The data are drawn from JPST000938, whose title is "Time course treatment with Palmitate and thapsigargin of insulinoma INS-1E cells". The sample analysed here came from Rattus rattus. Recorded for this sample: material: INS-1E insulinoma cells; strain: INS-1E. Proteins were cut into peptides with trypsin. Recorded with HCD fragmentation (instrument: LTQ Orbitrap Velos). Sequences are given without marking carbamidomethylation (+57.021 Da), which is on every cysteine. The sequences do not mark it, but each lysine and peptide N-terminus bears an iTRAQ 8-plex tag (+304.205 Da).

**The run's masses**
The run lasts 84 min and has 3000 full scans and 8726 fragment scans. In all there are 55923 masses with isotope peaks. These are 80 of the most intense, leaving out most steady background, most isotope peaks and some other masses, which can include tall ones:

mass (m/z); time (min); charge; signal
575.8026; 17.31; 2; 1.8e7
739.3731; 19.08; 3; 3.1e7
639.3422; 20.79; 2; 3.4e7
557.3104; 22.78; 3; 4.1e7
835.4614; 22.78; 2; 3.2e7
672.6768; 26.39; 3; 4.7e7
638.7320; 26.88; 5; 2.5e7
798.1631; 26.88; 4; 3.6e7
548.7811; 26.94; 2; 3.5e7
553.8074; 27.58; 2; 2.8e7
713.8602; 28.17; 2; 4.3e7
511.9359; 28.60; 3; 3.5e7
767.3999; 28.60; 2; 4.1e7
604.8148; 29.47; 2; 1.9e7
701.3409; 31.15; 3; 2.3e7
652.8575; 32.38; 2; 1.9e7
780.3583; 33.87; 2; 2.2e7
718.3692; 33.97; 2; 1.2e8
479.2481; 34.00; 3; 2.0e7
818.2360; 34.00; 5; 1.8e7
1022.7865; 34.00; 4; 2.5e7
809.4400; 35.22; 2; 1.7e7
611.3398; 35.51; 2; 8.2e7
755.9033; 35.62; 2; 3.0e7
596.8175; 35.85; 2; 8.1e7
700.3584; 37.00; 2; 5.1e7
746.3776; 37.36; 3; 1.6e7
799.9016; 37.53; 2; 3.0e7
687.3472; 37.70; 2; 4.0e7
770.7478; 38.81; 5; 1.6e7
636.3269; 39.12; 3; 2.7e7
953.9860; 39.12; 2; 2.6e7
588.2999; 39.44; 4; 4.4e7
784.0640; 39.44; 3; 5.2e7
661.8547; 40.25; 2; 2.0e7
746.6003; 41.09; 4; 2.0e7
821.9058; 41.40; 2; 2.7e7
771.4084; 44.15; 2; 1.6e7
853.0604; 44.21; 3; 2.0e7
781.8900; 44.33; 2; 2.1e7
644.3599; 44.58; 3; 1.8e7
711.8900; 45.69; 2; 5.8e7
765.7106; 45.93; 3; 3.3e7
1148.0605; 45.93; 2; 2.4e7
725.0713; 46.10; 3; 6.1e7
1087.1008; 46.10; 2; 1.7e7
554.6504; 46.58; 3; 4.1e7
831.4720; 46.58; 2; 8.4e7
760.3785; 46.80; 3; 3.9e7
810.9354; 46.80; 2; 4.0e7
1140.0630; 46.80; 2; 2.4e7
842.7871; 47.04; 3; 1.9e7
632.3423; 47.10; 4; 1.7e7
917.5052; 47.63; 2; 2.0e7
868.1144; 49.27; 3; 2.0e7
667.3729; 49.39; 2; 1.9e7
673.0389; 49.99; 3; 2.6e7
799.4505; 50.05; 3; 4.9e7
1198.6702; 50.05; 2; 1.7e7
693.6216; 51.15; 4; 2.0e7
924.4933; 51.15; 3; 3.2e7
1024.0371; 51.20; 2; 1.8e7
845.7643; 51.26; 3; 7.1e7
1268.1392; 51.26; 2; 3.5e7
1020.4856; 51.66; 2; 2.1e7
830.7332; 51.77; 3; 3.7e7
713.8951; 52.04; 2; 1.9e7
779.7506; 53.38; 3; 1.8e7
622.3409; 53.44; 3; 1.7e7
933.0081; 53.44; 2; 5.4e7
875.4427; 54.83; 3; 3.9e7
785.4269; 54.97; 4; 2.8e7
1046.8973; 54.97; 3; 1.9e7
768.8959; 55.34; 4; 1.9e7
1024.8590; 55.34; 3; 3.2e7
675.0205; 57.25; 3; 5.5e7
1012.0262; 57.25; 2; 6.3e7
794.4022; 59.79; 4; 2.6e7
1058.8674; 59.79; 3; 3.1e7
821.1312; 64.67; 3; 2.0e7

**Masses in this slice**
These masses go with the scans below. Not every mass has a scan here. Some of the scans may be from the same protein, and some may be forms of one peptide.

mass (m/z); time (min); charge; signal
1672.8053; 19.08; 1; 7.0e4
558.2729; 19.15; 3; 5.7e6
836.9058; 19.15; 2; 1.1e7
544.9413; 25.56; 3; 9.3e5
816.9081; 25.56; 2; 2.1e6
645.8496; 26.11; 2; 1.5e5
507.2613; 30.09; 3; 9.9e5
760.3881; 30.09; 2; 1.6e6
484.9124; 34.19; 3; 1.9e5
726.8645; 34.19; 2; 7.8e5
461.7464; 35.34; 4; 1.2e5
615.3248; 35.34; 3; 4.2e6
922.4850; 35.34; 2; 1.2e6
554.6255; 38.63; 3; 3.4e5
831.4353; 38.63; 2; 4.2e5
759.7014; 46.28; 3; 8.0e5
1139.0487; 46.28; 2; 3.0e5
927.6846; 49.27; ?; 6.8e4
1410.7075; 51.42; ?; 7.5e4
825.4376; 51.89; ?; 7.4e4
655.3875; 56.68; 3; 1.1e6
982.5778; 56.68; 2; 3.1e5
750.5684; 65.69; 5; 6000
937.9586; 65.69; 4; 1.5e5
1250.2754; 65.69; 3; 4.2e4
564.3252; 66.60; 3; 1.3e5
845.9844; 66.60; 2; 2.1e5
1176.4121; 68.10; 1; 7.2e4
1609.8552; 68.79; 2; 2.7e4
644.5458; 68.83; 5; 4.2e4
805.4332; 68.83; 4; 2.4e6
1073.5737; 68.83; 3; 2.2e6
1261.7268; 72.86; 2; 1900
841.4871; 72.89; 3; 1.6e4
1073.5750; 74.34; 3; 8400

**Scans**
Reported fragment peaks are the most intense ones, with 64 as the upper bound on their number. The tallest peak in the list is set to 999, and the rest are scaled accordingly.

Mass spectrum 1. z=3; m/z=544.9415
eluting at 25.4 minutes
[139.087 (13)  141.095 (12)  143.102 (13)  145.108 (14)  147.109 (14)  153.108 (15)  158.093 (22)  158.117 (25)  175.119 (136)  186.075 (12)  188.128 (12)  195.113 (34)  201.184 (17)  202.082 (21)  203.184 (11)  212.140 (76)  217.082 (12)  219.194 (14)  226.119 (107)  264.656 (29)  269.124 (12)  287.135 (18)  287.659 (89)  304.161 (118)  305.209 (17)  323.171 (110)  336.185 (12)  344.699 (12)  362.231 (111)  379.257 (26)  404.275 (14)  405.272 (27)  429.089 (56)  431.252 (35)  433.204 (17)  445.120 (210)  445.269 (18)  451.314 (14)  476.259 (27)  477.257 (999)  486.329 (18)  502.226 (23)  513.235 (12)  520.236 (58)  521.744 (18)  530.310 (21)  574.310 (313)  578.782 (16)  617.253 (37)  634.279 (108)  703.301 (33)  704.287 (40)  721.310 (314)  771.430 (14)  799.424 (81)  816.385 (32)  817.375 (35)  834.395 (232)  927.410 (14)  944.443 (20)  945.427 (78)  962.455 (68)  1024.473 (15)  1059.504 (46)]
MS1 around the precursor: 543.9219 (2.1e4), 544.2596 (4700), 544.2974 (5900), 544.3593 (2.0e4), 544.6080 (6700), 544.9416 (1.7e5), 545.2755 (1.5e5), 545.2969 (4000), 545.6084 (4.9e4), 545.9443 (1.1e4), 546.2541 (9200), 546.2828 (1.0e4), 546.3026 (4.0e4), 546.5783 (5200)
Fragment matches:
b2 477.257
y6 721.310
b3 574.310
y7 834.395
y1 175.119
y2 304.161
b1 362.231
int. PPQ 323.171
y5 634.279
int. PQ 226.119
b5 799.424
y8-17 945.427
y8 962.455
y4 520.236
y9 1059.504
y6-17 704.287
y5-17 617.253
y7-17 817.375
int. PP 195.113
y6-18 703.301
y7-18 816.385
y4-18 502.226
y1-17 158.093
int. SN 202.082
y8-18 944.443
y2-17 287.135
y9-17^2 521.744
y3 433.204
intact tag 305.209
y10^2 578.782
a5 771.430
int. SE 217.082
Likeliest peptide: GDPPQLSNSEER, probability 99%

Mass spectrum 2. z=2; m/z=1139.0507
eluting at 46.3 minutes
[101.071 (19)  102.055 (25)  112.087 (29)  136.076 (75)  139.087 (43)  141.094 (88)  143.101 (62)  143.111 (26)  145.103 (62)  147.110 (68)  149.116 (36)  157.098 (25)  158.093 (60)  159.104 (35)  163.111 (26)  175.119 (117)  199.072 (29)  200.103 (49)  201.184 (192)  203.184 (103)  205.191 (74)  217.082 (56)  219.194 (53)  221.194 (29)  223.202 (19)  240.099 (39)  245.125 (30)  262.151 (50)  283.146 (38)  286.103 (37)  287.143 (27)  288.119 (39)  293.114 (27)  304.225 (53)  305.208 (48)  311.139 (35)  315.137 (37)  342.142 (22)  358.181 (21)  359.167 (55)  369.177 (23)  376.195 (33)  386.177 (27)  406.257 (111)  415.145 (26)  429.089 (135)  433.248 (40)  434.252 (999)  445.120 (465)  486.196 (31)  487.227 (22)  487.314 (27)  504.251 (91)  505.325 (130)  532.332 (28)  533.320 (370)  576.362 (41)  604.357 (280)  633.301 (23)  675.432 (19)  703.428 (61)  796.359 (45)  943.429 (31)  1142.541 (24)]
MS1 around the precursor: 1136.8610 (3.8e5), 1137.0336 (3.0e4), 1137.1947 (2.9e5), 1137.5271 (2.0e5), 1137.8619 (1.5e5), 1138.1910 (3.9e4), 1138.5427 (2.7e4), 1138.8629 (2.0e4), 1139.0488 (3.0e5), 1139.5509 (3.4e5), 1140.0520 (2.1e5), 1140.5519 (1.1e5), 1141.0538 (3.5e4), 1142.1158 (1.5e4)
Fragment matches:
b1 434.252
b2 533.320
b3 604.357
a2 505.325
y1 175.119
a1 406.257
y4 504.251
imm. Y 136.076
b4 703.428
y1-17 158.093
int. SE 217.082
y3-17 359.167
y2 262.151
int. AQ 200.103
intact tag 305.208
y6 796.359
a3 576.362
int. SEA 288.119
int. FY-28 283.146
int. FY 311.139
y3 376.195
y7 943.429
y2-17 245.125
int. SE-18 199.072
imm. R-17 112.087
int. YE 293.114
imm. E 102.055
y9 1142.541
y5 633.301
y4-17 487.227
y3-18 358.181
imm. Q 101.071
a4 675.432
Likeliest peptide: EVAVSESEAQFYEQNSR, probability 99%

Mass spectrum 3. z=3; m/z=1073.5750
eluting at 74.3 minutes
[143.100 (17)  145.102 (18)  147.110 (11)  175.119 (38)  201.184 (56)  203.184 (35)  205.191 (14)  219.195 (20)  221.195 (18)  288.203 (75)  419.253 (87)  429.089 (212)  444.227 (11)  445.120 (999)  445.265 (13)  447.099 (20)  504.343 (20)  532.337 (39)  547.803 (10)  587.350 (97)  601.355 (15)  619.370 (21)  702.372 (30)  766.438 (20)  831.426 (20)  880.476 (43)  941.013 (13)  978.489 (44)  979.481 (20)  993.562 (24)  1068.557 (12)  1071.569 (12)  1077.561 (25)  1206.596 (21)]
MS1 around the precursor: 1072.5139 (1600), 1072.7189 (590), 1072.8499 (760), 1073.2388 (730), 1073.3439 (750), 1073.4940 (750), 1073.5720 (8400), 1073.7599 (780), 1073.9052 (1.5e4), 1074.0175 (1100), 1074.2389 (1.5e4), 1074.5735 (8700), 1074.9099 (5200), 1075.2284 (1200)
Fragment matches:
y5 587.350
b1 419.253
y2 288.203
y8 978.489
b5 880.476
b2 532.337
y1 175.119
y6 702.372
y9 1077.561
b6 993.562
b3 619.370
y10 1206.596
b4 766.438
y8 M+1 979.481
a2 504.343
y7 831.426
b3-18 601.355
y13^2 941.013
b13^2 1071.569
Likeliest peptide: NLSFNITEDELKEVFEDAVEIR, probability 99%

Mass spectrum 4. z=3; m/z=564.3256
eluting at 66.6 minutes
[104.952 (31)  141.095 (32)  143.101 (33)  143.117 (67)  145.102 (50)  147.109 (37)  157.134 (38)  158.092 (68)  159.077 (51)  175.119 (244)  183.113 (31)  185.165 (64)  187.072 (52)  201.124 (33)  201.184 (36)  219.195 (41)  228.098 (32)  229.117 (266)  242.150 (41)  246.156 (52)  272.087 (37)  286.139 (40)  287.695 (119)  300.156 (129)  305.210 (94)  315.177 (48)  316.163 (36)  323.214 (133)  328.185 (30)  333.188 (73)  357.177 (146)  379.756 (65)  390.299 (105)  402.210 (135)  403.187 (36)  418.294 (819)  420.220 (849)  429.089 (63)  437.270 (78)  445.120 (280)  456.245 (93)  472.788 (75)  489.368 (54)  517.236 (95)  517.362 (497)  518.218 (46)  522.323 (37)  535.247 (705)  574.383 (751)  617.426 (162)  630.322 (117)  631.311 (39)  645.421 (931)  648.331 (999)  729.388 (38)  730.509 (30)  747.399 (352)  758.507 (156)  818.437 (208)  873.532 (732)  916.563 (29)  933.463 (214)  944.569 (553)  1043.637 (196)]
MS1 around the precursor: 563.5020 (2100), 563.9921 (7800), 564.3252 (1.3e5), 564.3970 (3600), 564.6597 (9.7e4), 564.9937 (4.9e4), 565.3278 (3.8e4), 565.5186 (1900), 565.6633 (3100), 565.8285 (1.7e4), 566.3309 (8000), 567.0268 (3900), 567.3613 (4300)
Fragment matches:
y6 648.331
b4 645.421
y4 420.220
b1 418.294
b3 574.383
b6 873.532
y5 535.247
b7 944.569
b2 517.362
y7 747.399
int. LD 229.117
y1 175.119
y9 933.463
y8 818.437
b8 1043.637
a4 617.426
b5 758.507
int. GALD 357.177
y4-18 402.210
int. ALD 300.156
y6-18 630.322
a1 390.299
y5-18 517.236
intact tag 305.210
y3 333.188
y1-17 158.092
a2 489.368
y2 246.156
int. DA 187.072
int. SA 159.077
y3-18 315.177
y5-17 518.218
int. GAL 242.150
int. DAV 286.139
y6-17 631.311
y7-18 729.388
int. LDSS 403.187
y3-17 316.163
int. LD-28 201.124
int. VLD 328.185
a5 730.509
a7 916.563
Likeliest peptide: LVGALDAVLDSSAR, probability 99%

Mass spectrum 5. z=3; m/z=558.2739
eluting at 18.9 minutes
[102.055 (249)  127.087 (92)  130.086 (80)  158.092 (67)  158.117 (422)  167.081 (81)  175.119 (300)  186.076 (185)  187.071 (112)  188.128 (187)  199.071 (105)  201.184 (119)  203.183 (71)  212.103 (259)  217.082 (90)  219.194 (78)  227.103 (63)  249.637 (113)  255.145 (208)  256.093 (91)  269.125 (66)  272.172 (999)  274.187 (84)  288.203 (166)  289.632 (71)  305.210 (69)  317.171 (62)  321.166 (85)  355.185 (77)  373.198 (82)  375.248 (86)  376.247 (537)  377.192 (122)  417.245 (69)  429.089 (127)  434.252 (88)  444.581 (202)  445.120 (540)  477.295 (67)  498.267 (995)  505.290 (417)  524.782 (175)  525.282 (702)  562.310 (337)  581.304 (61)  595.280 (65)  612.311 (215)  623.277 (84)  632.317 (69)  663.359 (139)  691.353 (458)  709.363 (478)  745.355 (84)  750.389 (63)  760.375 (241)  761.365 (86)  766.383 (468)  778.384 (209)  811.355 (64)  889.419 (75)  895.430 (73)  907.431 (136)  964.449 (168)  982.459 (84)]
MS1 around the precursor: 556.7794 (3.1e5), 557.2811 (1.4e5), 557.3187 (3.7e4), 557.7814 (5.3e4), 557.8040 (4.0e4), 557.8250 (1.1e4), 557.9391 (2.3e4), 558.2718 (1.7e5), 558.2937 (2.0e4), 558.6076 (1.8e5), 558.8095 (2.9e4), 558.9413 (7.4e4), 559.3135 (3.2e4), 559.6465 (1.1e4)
Fragment matches:
y2 272.172
y4 498.267
b1 376.247
y6 709.363
y7 766.383
b4 691.353
b2 505.290
b3 562.310
y1 175.119
int. PN 212.103
imm. E 102.055
b5-18 760.375
y5 612.311
b5 778.384
y2-17 255.145
b7 964.449
a4 663.359
b6 907.431
y4^2 249.637
int. EG 187.071
int. ES-18 199.071
int. ES 217.082
y9 982.459
y6^2 355.185
b6-18 889.419
y8 895.430
intact tag 305.210
y1-17 158.092
a2 477.295
int. GPN 269.125
y5-17 595.280
int. PE 227.103
a5 750.389
Likeliest peptide: AEGESEGPNPEPR, probability 99%

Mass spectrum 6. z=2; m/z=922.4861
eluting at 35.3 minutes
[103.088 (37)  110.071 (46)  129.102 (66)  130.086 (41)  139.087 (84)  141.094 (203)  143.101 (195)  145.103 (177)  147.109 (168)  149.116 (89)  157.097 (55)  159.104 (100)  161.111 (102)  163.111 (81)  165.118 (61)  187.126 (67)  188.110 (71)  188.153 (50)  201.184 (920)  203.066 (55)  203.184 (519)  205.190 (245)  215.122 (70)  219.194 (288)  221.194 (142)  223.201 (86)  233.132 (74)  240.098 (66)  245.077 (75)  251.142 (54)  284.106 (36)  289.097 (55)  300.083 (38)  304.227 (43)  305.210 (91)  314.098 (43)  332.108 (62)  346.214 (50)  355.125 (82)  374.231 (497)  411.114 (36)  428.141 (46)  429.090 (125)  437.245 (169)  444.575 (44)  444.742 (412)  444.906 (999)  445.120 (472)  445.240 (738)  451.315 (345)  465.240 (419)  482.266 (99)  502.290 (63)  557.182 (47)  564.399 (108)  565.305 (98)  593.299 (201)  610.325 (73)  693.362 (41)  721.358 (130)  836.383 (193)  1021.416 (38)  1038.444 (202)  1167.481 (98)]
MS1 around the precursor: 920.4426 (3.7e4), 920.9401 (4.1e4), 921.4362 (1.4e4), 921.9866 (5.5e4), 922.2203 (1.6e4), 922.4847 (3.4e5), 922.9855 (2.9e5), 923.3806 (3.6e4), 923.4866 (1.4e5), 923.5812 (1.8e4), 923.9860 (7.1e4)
Fragment matches:
b1 465.240
y1 451.315
b6 1038.444
b2 593.299
b4 836.383
a1 437.245
b3 721.358
y2 564.399
a2 565.305
b7 1167.481
intact tag 305.210
a3 693.362
b6-17 1021.416
Likeliest peptide: CQQDSDELLK, probability 99%

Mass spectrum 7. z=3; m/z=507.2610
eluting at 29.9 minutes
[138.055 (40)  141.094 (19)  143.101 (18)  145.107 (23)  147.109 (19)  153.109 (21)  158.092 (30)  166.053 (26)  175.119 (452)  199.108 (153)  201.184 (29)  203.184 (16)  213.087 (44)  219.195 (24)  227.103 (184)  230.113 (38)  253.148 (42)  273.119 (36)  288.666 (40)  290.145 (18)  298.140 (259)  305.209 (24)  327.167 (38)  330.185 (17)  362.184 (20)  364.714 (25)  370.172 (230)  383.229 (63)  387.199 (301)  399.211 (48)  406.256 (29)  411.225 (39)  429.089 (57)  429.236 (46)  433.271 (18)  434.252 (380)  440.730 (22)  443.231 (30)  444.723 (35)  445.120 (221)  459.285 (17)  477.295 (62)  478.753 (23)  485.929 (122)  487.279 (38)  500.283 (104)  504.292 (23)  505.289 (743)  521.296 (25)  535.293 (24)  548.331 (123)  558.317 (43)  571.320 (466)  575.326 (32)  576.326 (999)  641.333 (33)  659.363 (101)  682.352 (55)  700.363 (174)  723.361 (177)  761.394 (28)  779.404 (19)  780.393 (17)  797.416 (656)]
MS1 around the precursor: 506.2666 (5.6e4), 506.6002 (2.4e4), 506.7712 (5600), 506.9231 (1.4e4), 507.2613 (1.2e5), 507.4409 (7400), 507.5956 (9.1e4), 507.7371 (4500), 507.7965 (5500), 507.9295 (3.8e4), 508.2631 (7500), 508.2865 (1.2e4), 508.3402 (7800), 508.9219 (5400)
Fragment matches:
b3 576.326
b2 505.289
y7 797.416
y5 571.320
y1 175.119
b1 434.252
y3 387.199
int. PEA 298.140
y3-17 370.172
int. PE 227.103
b4 723.361
y6 700.363
int. PE-28 199.108
a3 548.331
precursor-64^3 485.929
y4 500.283
b4-64 659.363
a2 477.295
y6-18 682.352
y7^2 399.211
int. PD 213.087
b3-18 558.317
int. PEAI 411.225
b2-18 487.279
y2-17 273.119
y1-17 158.092
a1 406.256
intact tag 305.209
y7-18 779.404
y2 290.145
y7-17 780.393
Likeliest peptide: EAAM(+15.99)PEAIPDR, probability 99%

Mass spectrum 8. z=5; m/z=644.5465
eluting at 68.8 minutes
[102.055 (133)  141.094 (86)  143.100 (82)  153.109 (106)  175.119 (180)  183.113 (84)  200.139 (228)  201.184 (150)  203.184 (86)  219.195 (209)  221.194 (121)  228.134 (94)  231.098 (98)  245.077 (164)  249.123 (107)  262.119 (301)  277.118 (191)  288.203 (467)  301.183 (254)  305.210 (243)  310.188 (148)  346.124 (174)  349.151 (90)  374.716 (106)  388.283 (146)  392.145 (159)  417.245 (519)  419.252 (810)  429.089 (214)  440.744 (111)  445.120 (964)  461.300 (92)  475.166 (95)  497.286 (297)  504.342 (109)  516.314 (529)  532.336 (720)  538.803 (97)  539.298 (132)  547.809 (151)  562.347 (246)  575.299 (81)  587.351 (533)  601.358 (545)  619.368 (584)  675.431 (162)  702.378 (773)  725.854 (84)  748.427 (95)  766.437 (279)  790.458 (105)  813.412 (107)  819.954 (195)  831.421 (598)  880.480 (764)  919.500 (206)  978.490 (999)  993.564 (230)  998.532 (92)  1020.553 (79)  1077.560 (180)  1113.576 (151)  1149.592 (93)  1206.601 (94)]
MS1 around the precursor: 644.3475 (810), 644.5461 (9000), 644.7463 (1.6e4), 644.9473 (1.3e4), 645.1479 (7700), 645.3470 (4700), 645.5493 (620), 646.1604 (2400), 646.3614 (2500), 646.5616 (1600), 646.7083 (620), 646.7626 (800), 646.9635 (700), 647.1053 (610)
Same neutral mass as scan 3, at another charge, but 6 min earlier. Recurring here: scan 3's y1, y2, y5, y6, y7, y8, y9 and y10.
Fragment matches:
y8 978.490
b1 419.252
y6 702.378
b5 880.480
b2 532.336
y7 831.421
b3 619.368
b3-18 601.358
y5 587.351
y4 516.314
y3 417.245
y2 288.203
int. FN 262.119
b4 766.437
int. KE 562.347
intact tag 305.210
b6 993.564
int. NI-28 200.139
y11^2 819.954
int. FE 277.118
y1 175.119
y9 1077.560
int. TED 346.124
int. ED 245.077
int. ELK 675.431
int. FED 392.145
y16^2 1113.576
imm. E 102.055
a2 504.342
y7-18 813.412
int. FE-28 249.123
int. DELK 790.458
int. TE 231.098
b4-18 748.427
int. TEDE 475.166
int. NI 228.134
y10 1206.601
y14^2 998.532
int. SFN 349.151
Likeliest peptide: NLSFNITEDELKEVFEDAVEIR, probability 99%

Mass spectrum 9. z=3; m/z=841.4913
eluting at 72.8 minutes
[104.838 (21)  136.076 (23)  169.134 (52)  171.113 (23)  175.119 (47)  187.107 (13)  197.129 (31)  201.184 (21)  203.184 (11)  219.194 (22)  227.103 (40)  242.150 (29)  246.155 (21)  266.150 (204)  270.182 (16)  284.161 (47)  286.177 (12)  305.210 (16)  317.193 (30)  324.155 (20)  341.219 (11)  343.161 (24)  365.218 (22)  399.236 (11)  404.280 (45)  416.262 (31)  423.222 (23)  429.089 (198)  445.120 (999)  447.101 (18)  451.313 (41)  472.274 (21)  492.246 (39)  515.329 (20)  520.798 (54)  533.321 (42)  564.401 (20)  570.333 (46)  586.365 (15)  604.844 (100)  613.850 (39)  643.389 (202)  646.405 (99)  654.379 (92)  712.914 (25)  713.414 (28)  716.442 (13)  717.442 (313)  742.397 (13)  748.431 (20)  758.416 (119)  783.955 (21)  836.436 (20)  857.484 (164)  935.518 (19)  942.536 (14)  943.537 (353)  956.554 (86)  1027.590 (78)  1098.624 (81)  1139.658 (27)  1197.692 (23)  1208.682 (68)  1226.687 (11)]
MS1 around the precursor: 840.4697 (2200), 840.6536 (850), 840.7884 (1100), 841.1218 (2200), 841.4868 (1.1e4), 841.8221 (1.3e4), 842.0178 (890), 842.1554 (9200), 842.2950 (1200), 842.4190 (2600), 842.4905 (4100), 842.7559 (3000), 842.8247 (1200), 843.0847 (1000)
Fragment matches:
b6 943.537
b4 717.442
int. PVS-18 266.150
y7 643.389
y9 857.484
y8 758.416
b3 646.405
y10 956.554
y12 1098.624
y11 1027.590
b9-18 1208.682
int. PV-28 169.134
int. PVS 284.161
y1 175.119
b1 404.280
b2 533.321
int. PE 227.103
y4 416.262
int. PV 197.129
y3 317.193
int. VAA 242.150
b8 1139.658
int. VDGA 343.161
y13 1197.692
int. PEPV 423.222
int. VA 171.113
y2 246.155
y5 515.329
int. PEP 324.155
int. VVA 270.182
intact tag 305.210
y6 586.365
int. VS 187.107
int. VSV 286.177
y4-17 399.236
int. VVAA 341.219
b9 1226.687
Likeliest peptide: VELAPEPVSVVAAVVDGAVVAAR, probability 90%

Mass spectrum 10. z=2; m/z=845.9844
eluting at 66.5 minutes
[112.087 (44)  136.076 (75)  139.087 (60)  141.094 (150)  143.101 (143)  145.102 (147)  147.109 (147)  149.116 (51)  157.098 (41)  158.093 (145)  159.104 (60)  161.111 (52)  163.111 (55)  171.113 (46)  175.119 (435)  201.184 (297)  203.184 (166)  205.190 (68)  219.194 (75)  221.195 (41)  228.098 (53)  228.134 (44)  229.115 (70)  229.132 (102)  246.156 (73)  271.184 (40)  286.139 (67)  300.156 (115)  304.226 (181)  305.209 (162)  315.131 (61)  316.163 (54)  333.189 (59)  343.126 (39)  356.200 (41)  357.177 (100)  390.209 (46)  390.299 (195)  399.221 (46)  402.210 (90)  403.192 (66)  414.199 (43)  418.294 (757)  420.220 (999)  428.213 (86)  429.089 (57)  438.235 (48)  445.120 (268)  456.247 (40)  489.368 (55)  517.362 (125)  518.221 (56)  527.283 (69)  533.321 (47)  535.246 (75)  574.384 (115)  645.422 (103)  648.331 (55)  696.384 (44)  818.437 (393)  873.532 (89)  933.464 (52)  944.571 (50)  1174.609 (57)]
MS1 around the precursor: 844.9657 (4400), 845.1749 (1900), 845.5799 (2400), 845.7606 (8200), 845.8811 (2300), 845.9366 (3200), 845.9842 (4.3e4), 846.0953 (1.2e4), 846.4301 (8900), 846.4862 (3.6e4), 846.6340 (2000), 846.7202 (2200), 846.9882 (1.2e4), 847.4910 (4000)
Same neutral mass as scan 4, at another charge and at about the same time. Shared peaks include that scan's y1, y2, y3, y4, y5, y6, y8 and y9.
Fragment matches:
y4 420.220
b1 418.294
y1 175.119
y8 818.437
a1 390.299
intact tag 305.209
y1-17 158.093
b2 517.362
b3 574.384
int. ALD 300.156
b4 645.422
y2-17 229.132
int. GALD 357.177
y4-18 402.210
b6 873.532
y5 535.246
y2 246.156
int. LD 229.115
int. DAV 286.139
y4-17 403.192
y3 333.189
y12 1174.609
y5-17 518.221
y6 648.331
a2 489.368
y3-17 316.163
y9 933.464
b7 944.571
int. LDAV 399.221
int. AV 171.113
int. VGA 228.134
imm. R-17 112.087
int. VG 157.098
Likeliest peptide: LVGALDAVLDSSAR, probability 99%

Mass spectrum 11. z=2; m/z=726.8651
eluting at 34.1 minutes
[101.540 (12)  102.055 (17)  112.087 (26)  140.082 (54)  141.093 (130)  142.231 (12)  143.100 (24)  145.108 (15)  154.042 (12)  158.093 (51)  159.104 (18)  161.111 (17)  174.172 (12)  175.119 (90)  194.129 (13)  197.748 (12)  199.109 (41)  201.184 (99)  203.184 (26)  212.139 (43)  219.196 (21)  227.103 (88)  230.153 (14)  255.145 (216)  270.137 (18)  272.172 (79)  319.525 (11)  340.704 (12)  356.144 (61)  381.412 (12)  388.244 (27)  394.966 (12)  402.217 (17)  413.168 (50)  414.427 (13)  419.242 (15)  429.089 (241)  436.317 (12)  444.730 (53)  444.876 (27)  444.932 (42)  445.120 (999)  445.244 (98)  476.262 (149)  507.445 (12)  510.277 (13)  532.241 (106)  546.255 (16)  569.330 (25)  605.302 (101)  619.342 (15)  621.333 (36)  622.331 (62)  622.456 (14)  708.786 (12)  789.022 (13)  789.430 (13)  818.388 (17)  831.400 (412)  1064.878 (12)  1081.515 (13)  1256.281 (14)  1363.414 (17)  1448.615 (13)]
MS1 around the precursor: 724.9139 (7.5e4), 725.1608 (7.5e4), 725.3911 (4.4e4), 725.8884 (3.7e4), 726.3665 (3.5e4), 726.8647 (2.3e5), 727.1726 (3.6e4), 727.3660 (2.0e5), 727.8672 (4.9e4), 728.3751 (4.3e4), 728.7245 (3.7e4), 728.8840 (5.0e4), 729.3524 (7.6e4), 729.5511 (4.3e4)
Fragment matches:
y7 831.400
y2-17 255.145
y4 476.262
y5 605.302
y1 175.119
y2 272.172
b3 622.331
int. PEE 356.144
y1-17 158.093
int. PEEG 413.168
imm. R-17 112.087
y3-17 402.217
imm. E 102.055
y3 419.242
Likeliest peptide: TTDPEEGFPR, probability 99%

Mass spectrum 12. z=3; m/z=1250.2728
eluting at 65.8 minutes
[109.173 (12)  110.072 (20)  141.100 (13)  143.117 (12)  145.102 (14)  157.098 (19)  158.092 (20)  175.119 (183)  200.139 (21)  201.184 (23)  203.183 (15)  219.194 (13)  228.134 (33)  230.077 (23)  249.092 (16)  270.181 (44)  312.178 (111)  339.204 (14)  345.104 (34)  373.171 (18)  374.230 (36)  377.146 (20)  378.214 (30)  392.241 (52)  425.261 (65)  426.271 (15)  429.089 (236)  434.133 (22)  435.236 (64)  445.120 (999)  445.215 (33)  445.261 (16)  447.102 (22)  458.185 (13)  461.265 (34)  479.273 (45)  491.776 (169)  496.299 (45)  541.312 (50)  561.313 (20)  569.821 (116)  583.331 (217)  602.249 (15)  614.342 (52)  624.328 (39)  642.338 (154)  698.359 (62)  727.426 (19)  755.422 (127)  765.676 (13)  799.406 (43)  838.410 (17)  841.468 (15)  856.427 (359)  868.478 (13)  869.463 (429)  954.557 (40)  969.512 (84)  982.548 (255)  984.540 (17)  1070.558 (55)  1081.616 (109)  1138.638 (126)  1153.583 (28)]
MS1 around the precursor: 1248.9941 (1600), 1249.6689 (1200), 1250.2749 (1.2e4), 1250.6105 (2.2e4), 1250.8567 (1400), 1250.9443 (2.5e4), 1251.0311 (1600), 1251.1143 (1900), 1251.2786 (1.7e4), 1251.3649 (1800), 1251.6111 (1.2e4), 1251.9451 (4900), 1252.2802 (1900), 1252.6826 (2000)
Fragment matches:
b5 869.463
y8 856.427
b6 982.548
y5 583.331
y1 175.119
b3 642.338
b4 755.422
b8 1138.638
y2 312.178
b7 1081.616
y9 969.512
y3 425.261
y6 698.359
y10 1070.558
a3 614.342
b1 392.241
y4 496.299
b2 479.273
int. IVG 270.181
y7 799.406
a6 954.557
b3-18 624.328
int. DND 345.104
b2-18 461.265
int. LN 228.134
y11-64 1153.583
int. DN 230.077
int. CGTD 434.133
int. LN-28 200.139
int. NDF 377.146
y1-17 158.092
imm. H 110.072
int. VG 157.098
a4 727.426
int. GSID 373.171
y8-18 838.410
int. M(+15.99)T 249.092
a5 841.468
y3 M+1 426.271
int. IDND 458.185
Likeliest peptide: SSYLNIVGLVGSIDNDFCGTDM(+15.99)TIGTDSALHR, probability 99%

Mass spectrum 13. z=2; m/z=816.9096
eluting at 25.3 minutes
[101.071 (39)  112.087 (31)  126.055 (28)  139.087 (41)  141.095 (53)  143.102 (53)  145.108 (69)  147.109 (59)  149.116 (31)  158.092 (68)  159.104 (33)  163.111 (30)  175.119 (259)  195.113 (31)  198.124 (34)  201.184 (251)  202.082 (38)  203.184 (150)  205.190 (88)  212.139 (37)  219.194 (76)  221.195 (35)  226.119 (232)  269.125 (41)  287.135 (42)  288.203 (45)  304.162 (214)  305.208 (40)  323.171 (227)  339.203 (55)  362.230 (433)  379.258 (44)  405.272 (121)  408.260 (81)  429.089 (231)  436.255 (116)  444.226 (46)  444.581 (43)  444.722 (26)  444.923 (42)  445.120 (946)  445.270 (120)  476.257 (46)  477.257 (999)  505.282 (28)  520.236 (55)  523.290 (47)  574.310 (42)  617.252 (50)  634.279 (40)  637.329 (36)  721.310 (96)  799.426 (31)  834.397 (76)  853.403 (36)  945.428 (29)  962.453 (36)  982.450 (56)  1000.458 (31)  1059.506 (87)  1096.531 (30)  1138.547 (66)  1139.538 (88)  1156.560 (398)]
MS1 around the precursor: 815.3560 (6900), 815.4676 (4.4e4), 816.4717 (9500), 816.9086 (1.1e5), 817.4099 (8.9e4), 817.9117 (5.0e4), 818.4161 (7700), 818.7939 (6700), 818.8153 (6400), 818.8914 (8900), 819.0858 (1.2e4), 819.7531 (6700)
The same neutral mass as scan 1, at another charge and at about the same time. Recurring here: scan 1's y1, y2, y4, y5, y6, y7, y8 and y9.
Fragment matches:
b2 477.257
b1 362.230
y10 1156.560
y1 175.119
int. PQ 226.119
int. PPQ 323.171
y2 304.162
int. PPQL 436.255
y6 721.310
y10-17 1139.538
y9 1059.506
y7 834.397
y1-17 158.092
y10-18 1138.547
y4 520.236
int. PQL 339.203
y5-17 617.252
int. PPQLS 523.290
b3 574.310
y2-17 287.135
intact tag 305.208
y5 634.279
imm. Q 101.071
int. SN 202.082
y8 962.453
int. PPQLSN 637.329
int. PQ-28 198.124
imm. R-17 112.087
int. PP 195.113
b5 799.426
y8-17 945.428
Likeliest peptide: GDPPQLSNSEER, probability 99%

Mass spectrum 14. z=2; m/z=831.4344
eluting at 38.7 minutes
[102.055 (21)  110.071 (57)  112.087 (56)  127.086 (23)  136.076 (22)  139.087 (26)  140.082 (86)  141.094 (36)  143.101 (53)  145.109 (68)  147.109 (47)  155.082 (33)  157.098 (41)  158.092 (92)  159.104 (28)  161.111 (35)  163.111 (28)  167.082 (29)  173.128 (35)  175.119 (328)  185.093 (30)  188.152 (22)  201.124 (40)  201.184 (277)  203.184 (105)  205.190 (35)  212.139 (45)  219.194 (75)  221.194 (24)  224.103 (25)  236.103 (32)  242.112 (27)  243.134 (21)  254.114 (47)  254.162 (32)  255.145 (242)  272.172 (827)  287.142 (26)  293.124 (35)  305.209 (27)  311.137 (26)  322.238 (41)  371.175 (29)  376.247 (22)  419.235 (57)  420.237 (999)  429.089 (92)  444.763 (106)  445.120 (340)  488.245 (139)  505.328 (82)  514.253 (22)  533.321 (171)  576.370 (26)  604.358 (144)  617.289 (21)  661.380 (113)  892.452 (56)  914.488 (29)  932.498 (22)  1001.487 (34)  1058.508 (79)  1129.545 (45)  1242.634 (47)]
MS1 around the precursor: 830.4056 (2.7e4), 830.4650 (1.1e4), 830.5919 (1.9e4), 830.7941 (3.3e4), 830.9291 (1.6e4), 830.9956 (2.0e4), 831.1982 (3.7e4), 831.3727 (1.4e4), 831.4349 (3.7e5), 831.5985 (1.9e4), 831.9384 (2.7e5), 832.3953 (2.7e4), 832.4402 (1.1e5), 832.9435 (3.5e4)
Fragment matches:
b1 420.237
y2 272.172
y1 175.119
y2-17 255.145
b2 533.321
b3 604.358
y4 488.245
b4 661.380
y1-17 158.092
a2 505.328
y10 1058.508
imm. R-17 112.087
y12 1242.634
y11 1129.545
int. PS-28 157.098
int. SL 201.124
int. SL-28 173.128
y9 1001.487
int. GP 155.082
y2-18 254.162
int. PS 185.093
int. PS-18 167.082
b7-18 914.488
intact tag 305.209
int. GPS 242.112
a3 576.370
int. GPS-18 224.103
int. GP-28 127.086
int. PSSLE 514.253
b7 932.498
int. LE 243.134
imm. E 102.055
y5 617.289
Likeliest peptide: DLAGPSSLESEPR, probability 99%

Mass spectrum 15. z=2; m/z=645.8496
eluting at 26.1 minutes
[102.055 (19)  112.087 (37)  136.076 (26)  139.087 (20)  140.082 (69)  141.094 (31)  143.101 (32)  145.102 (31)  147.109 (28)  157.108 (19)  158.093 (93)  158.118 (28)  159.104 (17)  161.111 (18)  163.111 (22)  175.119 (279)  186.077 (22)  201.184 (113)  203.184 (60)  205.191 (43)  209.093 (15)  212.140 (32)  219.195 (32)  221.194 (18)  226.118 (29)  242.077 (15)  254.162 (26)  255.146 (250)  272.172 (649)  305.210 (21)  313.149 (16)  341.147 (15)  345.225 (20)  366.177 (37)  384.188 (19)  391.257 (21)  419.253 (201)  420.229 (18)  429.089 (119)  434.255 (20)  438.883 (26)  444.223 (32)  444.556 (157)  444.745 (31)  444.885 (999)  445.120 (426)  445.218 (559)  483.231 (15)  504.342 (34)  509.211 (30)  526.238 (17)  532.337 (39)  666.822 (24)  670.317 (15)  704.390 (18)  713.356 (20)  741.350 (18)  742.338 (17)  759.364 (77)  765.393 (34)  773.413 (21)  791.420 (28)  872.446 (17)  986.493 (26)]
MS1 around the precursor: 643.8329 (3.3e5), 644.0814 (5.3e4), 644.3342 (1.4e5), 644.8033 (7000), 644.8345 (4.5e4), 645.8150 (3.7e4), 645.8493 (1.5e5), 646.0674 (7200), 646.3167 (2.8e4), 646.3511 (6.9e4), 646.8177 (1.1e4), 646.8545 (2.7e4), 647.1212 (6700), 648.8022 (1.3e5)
Fragment matches: none made
Likeliest peptide: no reliable match

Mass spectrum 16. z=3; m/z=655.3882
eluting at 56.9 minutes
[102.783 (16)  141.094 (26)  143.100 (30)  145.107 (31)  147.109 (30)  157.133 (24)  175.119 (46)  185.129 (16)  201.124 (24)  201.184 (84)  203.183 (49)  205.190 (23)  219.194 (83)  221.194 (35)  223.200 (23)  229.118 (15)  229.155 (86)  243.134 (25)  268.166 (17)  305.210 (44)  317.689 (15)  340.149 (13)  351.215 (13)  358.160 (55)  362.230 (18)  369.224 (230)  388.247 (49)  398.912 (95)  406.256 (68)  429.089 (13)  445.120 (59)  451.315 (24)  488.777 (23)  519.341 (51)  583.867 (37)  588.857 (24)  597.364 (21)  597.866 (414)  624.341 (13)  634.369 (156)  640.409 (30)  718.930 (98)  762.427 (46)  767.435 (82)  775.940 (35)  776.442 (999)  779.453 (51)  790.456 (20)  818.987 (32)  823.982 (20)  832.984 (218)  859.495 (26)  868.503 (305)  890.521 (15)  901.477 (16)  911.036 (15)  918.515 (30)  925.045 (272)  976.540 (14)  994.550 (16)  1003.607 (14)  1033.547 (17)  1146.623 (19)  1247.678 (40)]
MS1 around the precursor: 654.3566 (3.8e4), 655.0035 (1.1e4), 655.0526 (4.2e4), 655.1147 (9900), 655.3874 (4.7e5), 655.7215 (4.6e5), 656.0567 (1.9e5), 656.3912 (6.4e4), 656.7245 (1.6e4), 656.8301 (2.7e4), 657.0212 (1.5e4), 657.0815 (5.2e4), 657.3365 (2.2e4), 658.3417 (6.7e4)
Fragment matches:
b8^2 776.442
b5^2 597.866
b10^2 868.503
b11^2 925.045
b9^2 832.984
b3 634.369
b7^2 718.930
y2 229.155
b8-18^2 767.435
b1 406.256
int. LED 358.160
b2 519.341
b4 762.427
intact tag 305.210
b10-18^2 859.495
int. LE 243.134
b5-18^2 588.857
int. IA-28 157.133
int. LD-28 201.124
int. KLED 790.456
b9-18^2 823.982
int. IA 185.129
int. LD 229.118
int. LED-18 340.149
Likeliest peptide: TLDQKLEDIALP, probability 99%

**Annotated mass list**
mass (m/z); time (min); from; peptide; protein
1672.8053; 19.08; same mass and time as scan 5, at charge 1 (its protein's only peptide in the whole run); AEGESEGPNPEPR; Srsf4 (rests on one peptide)
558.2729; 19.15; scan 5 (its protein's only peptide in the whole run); AEGESEGPNPEPR; Srsf4 (rests on one peptide)
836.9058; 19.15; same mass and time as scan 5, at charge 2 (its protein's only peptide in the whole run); AEGESEGPNPEPR; Srsf4 (rests on one peptide)
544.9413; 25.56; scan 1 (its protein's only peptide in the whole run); GDPPQLSNSEER; Map2k4 (rests on one peptide)
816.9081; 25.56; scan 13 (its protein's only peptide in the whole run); GDPPQLSNSEER; Map2k4 (rests on one peptide)
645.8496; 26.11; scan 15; unknown; -
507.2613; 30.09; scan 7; EAAM(+15.99)PEAIPDR; Epb41l2
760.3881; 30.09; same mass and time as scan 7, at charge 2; EAAM(+15.99)PEAIPDR; Epb41l2
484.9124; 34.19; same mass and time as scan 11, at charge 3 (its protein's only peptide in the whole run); TTDPEEGFPR; Nfatc1 (rests on one peptide)
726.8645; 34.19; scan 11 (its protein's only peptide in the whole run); TTDPEEGFPR; Nfatc1 (rests on one peptide)
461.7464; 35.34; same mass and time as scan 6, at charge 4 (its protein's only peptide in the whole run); CQQDSDELLK; Uba6 (rests on one peptide)
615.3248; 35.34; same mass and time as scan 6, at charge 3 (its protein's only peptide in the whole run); CQQDSDELLK; Uba6 (rests on one peptide)
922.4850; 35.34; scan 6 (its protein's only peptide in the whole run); CQQDSDELLK; Uba6 (rests on one peptide)
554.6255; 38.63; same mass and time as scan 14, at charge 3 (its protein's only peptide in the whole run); DLAGPSSLESEPR; Arfgef3 (rests on one peptide)
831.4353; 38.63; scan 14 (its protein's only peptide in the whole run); DLAGPSSLESEPR; Arfgef3 (rests on one peptide)
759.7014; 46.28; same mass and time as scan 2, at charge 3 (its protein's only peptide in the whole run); EVAVSESEAQFYEQNSR; Naglu (rests on one peptide)
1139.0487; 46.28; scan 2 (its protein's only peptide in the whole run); EVAVSESEAQFYEQNSR; Naglu (rests on one peptide)
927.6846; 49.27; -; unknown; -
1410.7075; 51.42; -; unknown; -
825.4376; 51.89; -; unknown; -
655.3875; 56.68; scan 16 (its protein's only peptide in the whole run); TLDQKLEDIALP; Stxbp2 (rests on one peptide)
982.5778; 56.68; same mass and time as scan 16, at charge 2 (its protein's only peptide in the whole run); TLDQKLEDIALP; Stxbp2 (rests on one peptide)
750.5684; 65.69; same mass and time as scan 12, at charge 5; SSYLNIVGLVGSIDNDFCGTDM(+15.99)TIGTDSALHR; Pfkm
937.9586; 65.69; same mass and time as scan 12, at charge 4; SSYLNIVGLVGSIDNDFCGTDM(+15.99)TIGTDSALHR; Pfkm
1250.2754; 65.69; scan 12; SSYLNIVGLVGSIDNDFCGTDM(+15.99)TIGTDSALHR; Pfkm
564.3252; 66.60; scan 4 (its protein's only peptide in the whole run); LVGALDAVLDSSAR; Tbc1d8 (rests on one peptide)
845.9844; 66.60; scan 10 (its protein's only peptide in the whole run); LVGALDAVLDSSAR; Tbc1d8 (rests on one peptide)
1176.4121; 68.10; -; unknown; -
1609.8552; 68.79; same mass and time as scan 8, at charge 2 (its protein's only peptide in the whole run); NLSFNITEDELKEVFEDAVEIR; Ncl (rests on one peptide)
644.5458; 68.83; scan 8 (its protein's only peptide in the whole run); NLSFNITEDELKEVFEDAVEIR; Ncl (rests on one peptide)
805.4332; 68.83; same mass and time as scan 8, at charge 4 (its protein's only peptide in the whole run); NLSFNITEDELKEVFEDAVEIR; Ncl (rests on one peptide)
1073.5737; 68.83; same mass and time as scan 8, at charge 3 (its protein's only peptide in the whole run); NLSFNITEDELKEVFEDAVEIR; Ncl (rests on one peptide)
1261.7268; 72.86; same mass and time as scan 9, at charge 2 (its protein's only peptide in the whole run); VELAPEPVSVVAAVVDGAVVAAR; Mypop (rests on one peptide)
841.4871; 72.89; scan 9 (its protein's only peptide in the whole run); VELAPEPVSVVAAVVDGAVVAAR; Mypop (rests on one peptide)
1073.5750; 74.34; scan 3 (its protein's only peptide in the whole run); NLSFNITEDELKEVFEDAVEIR; Ncl (rests on one peptide)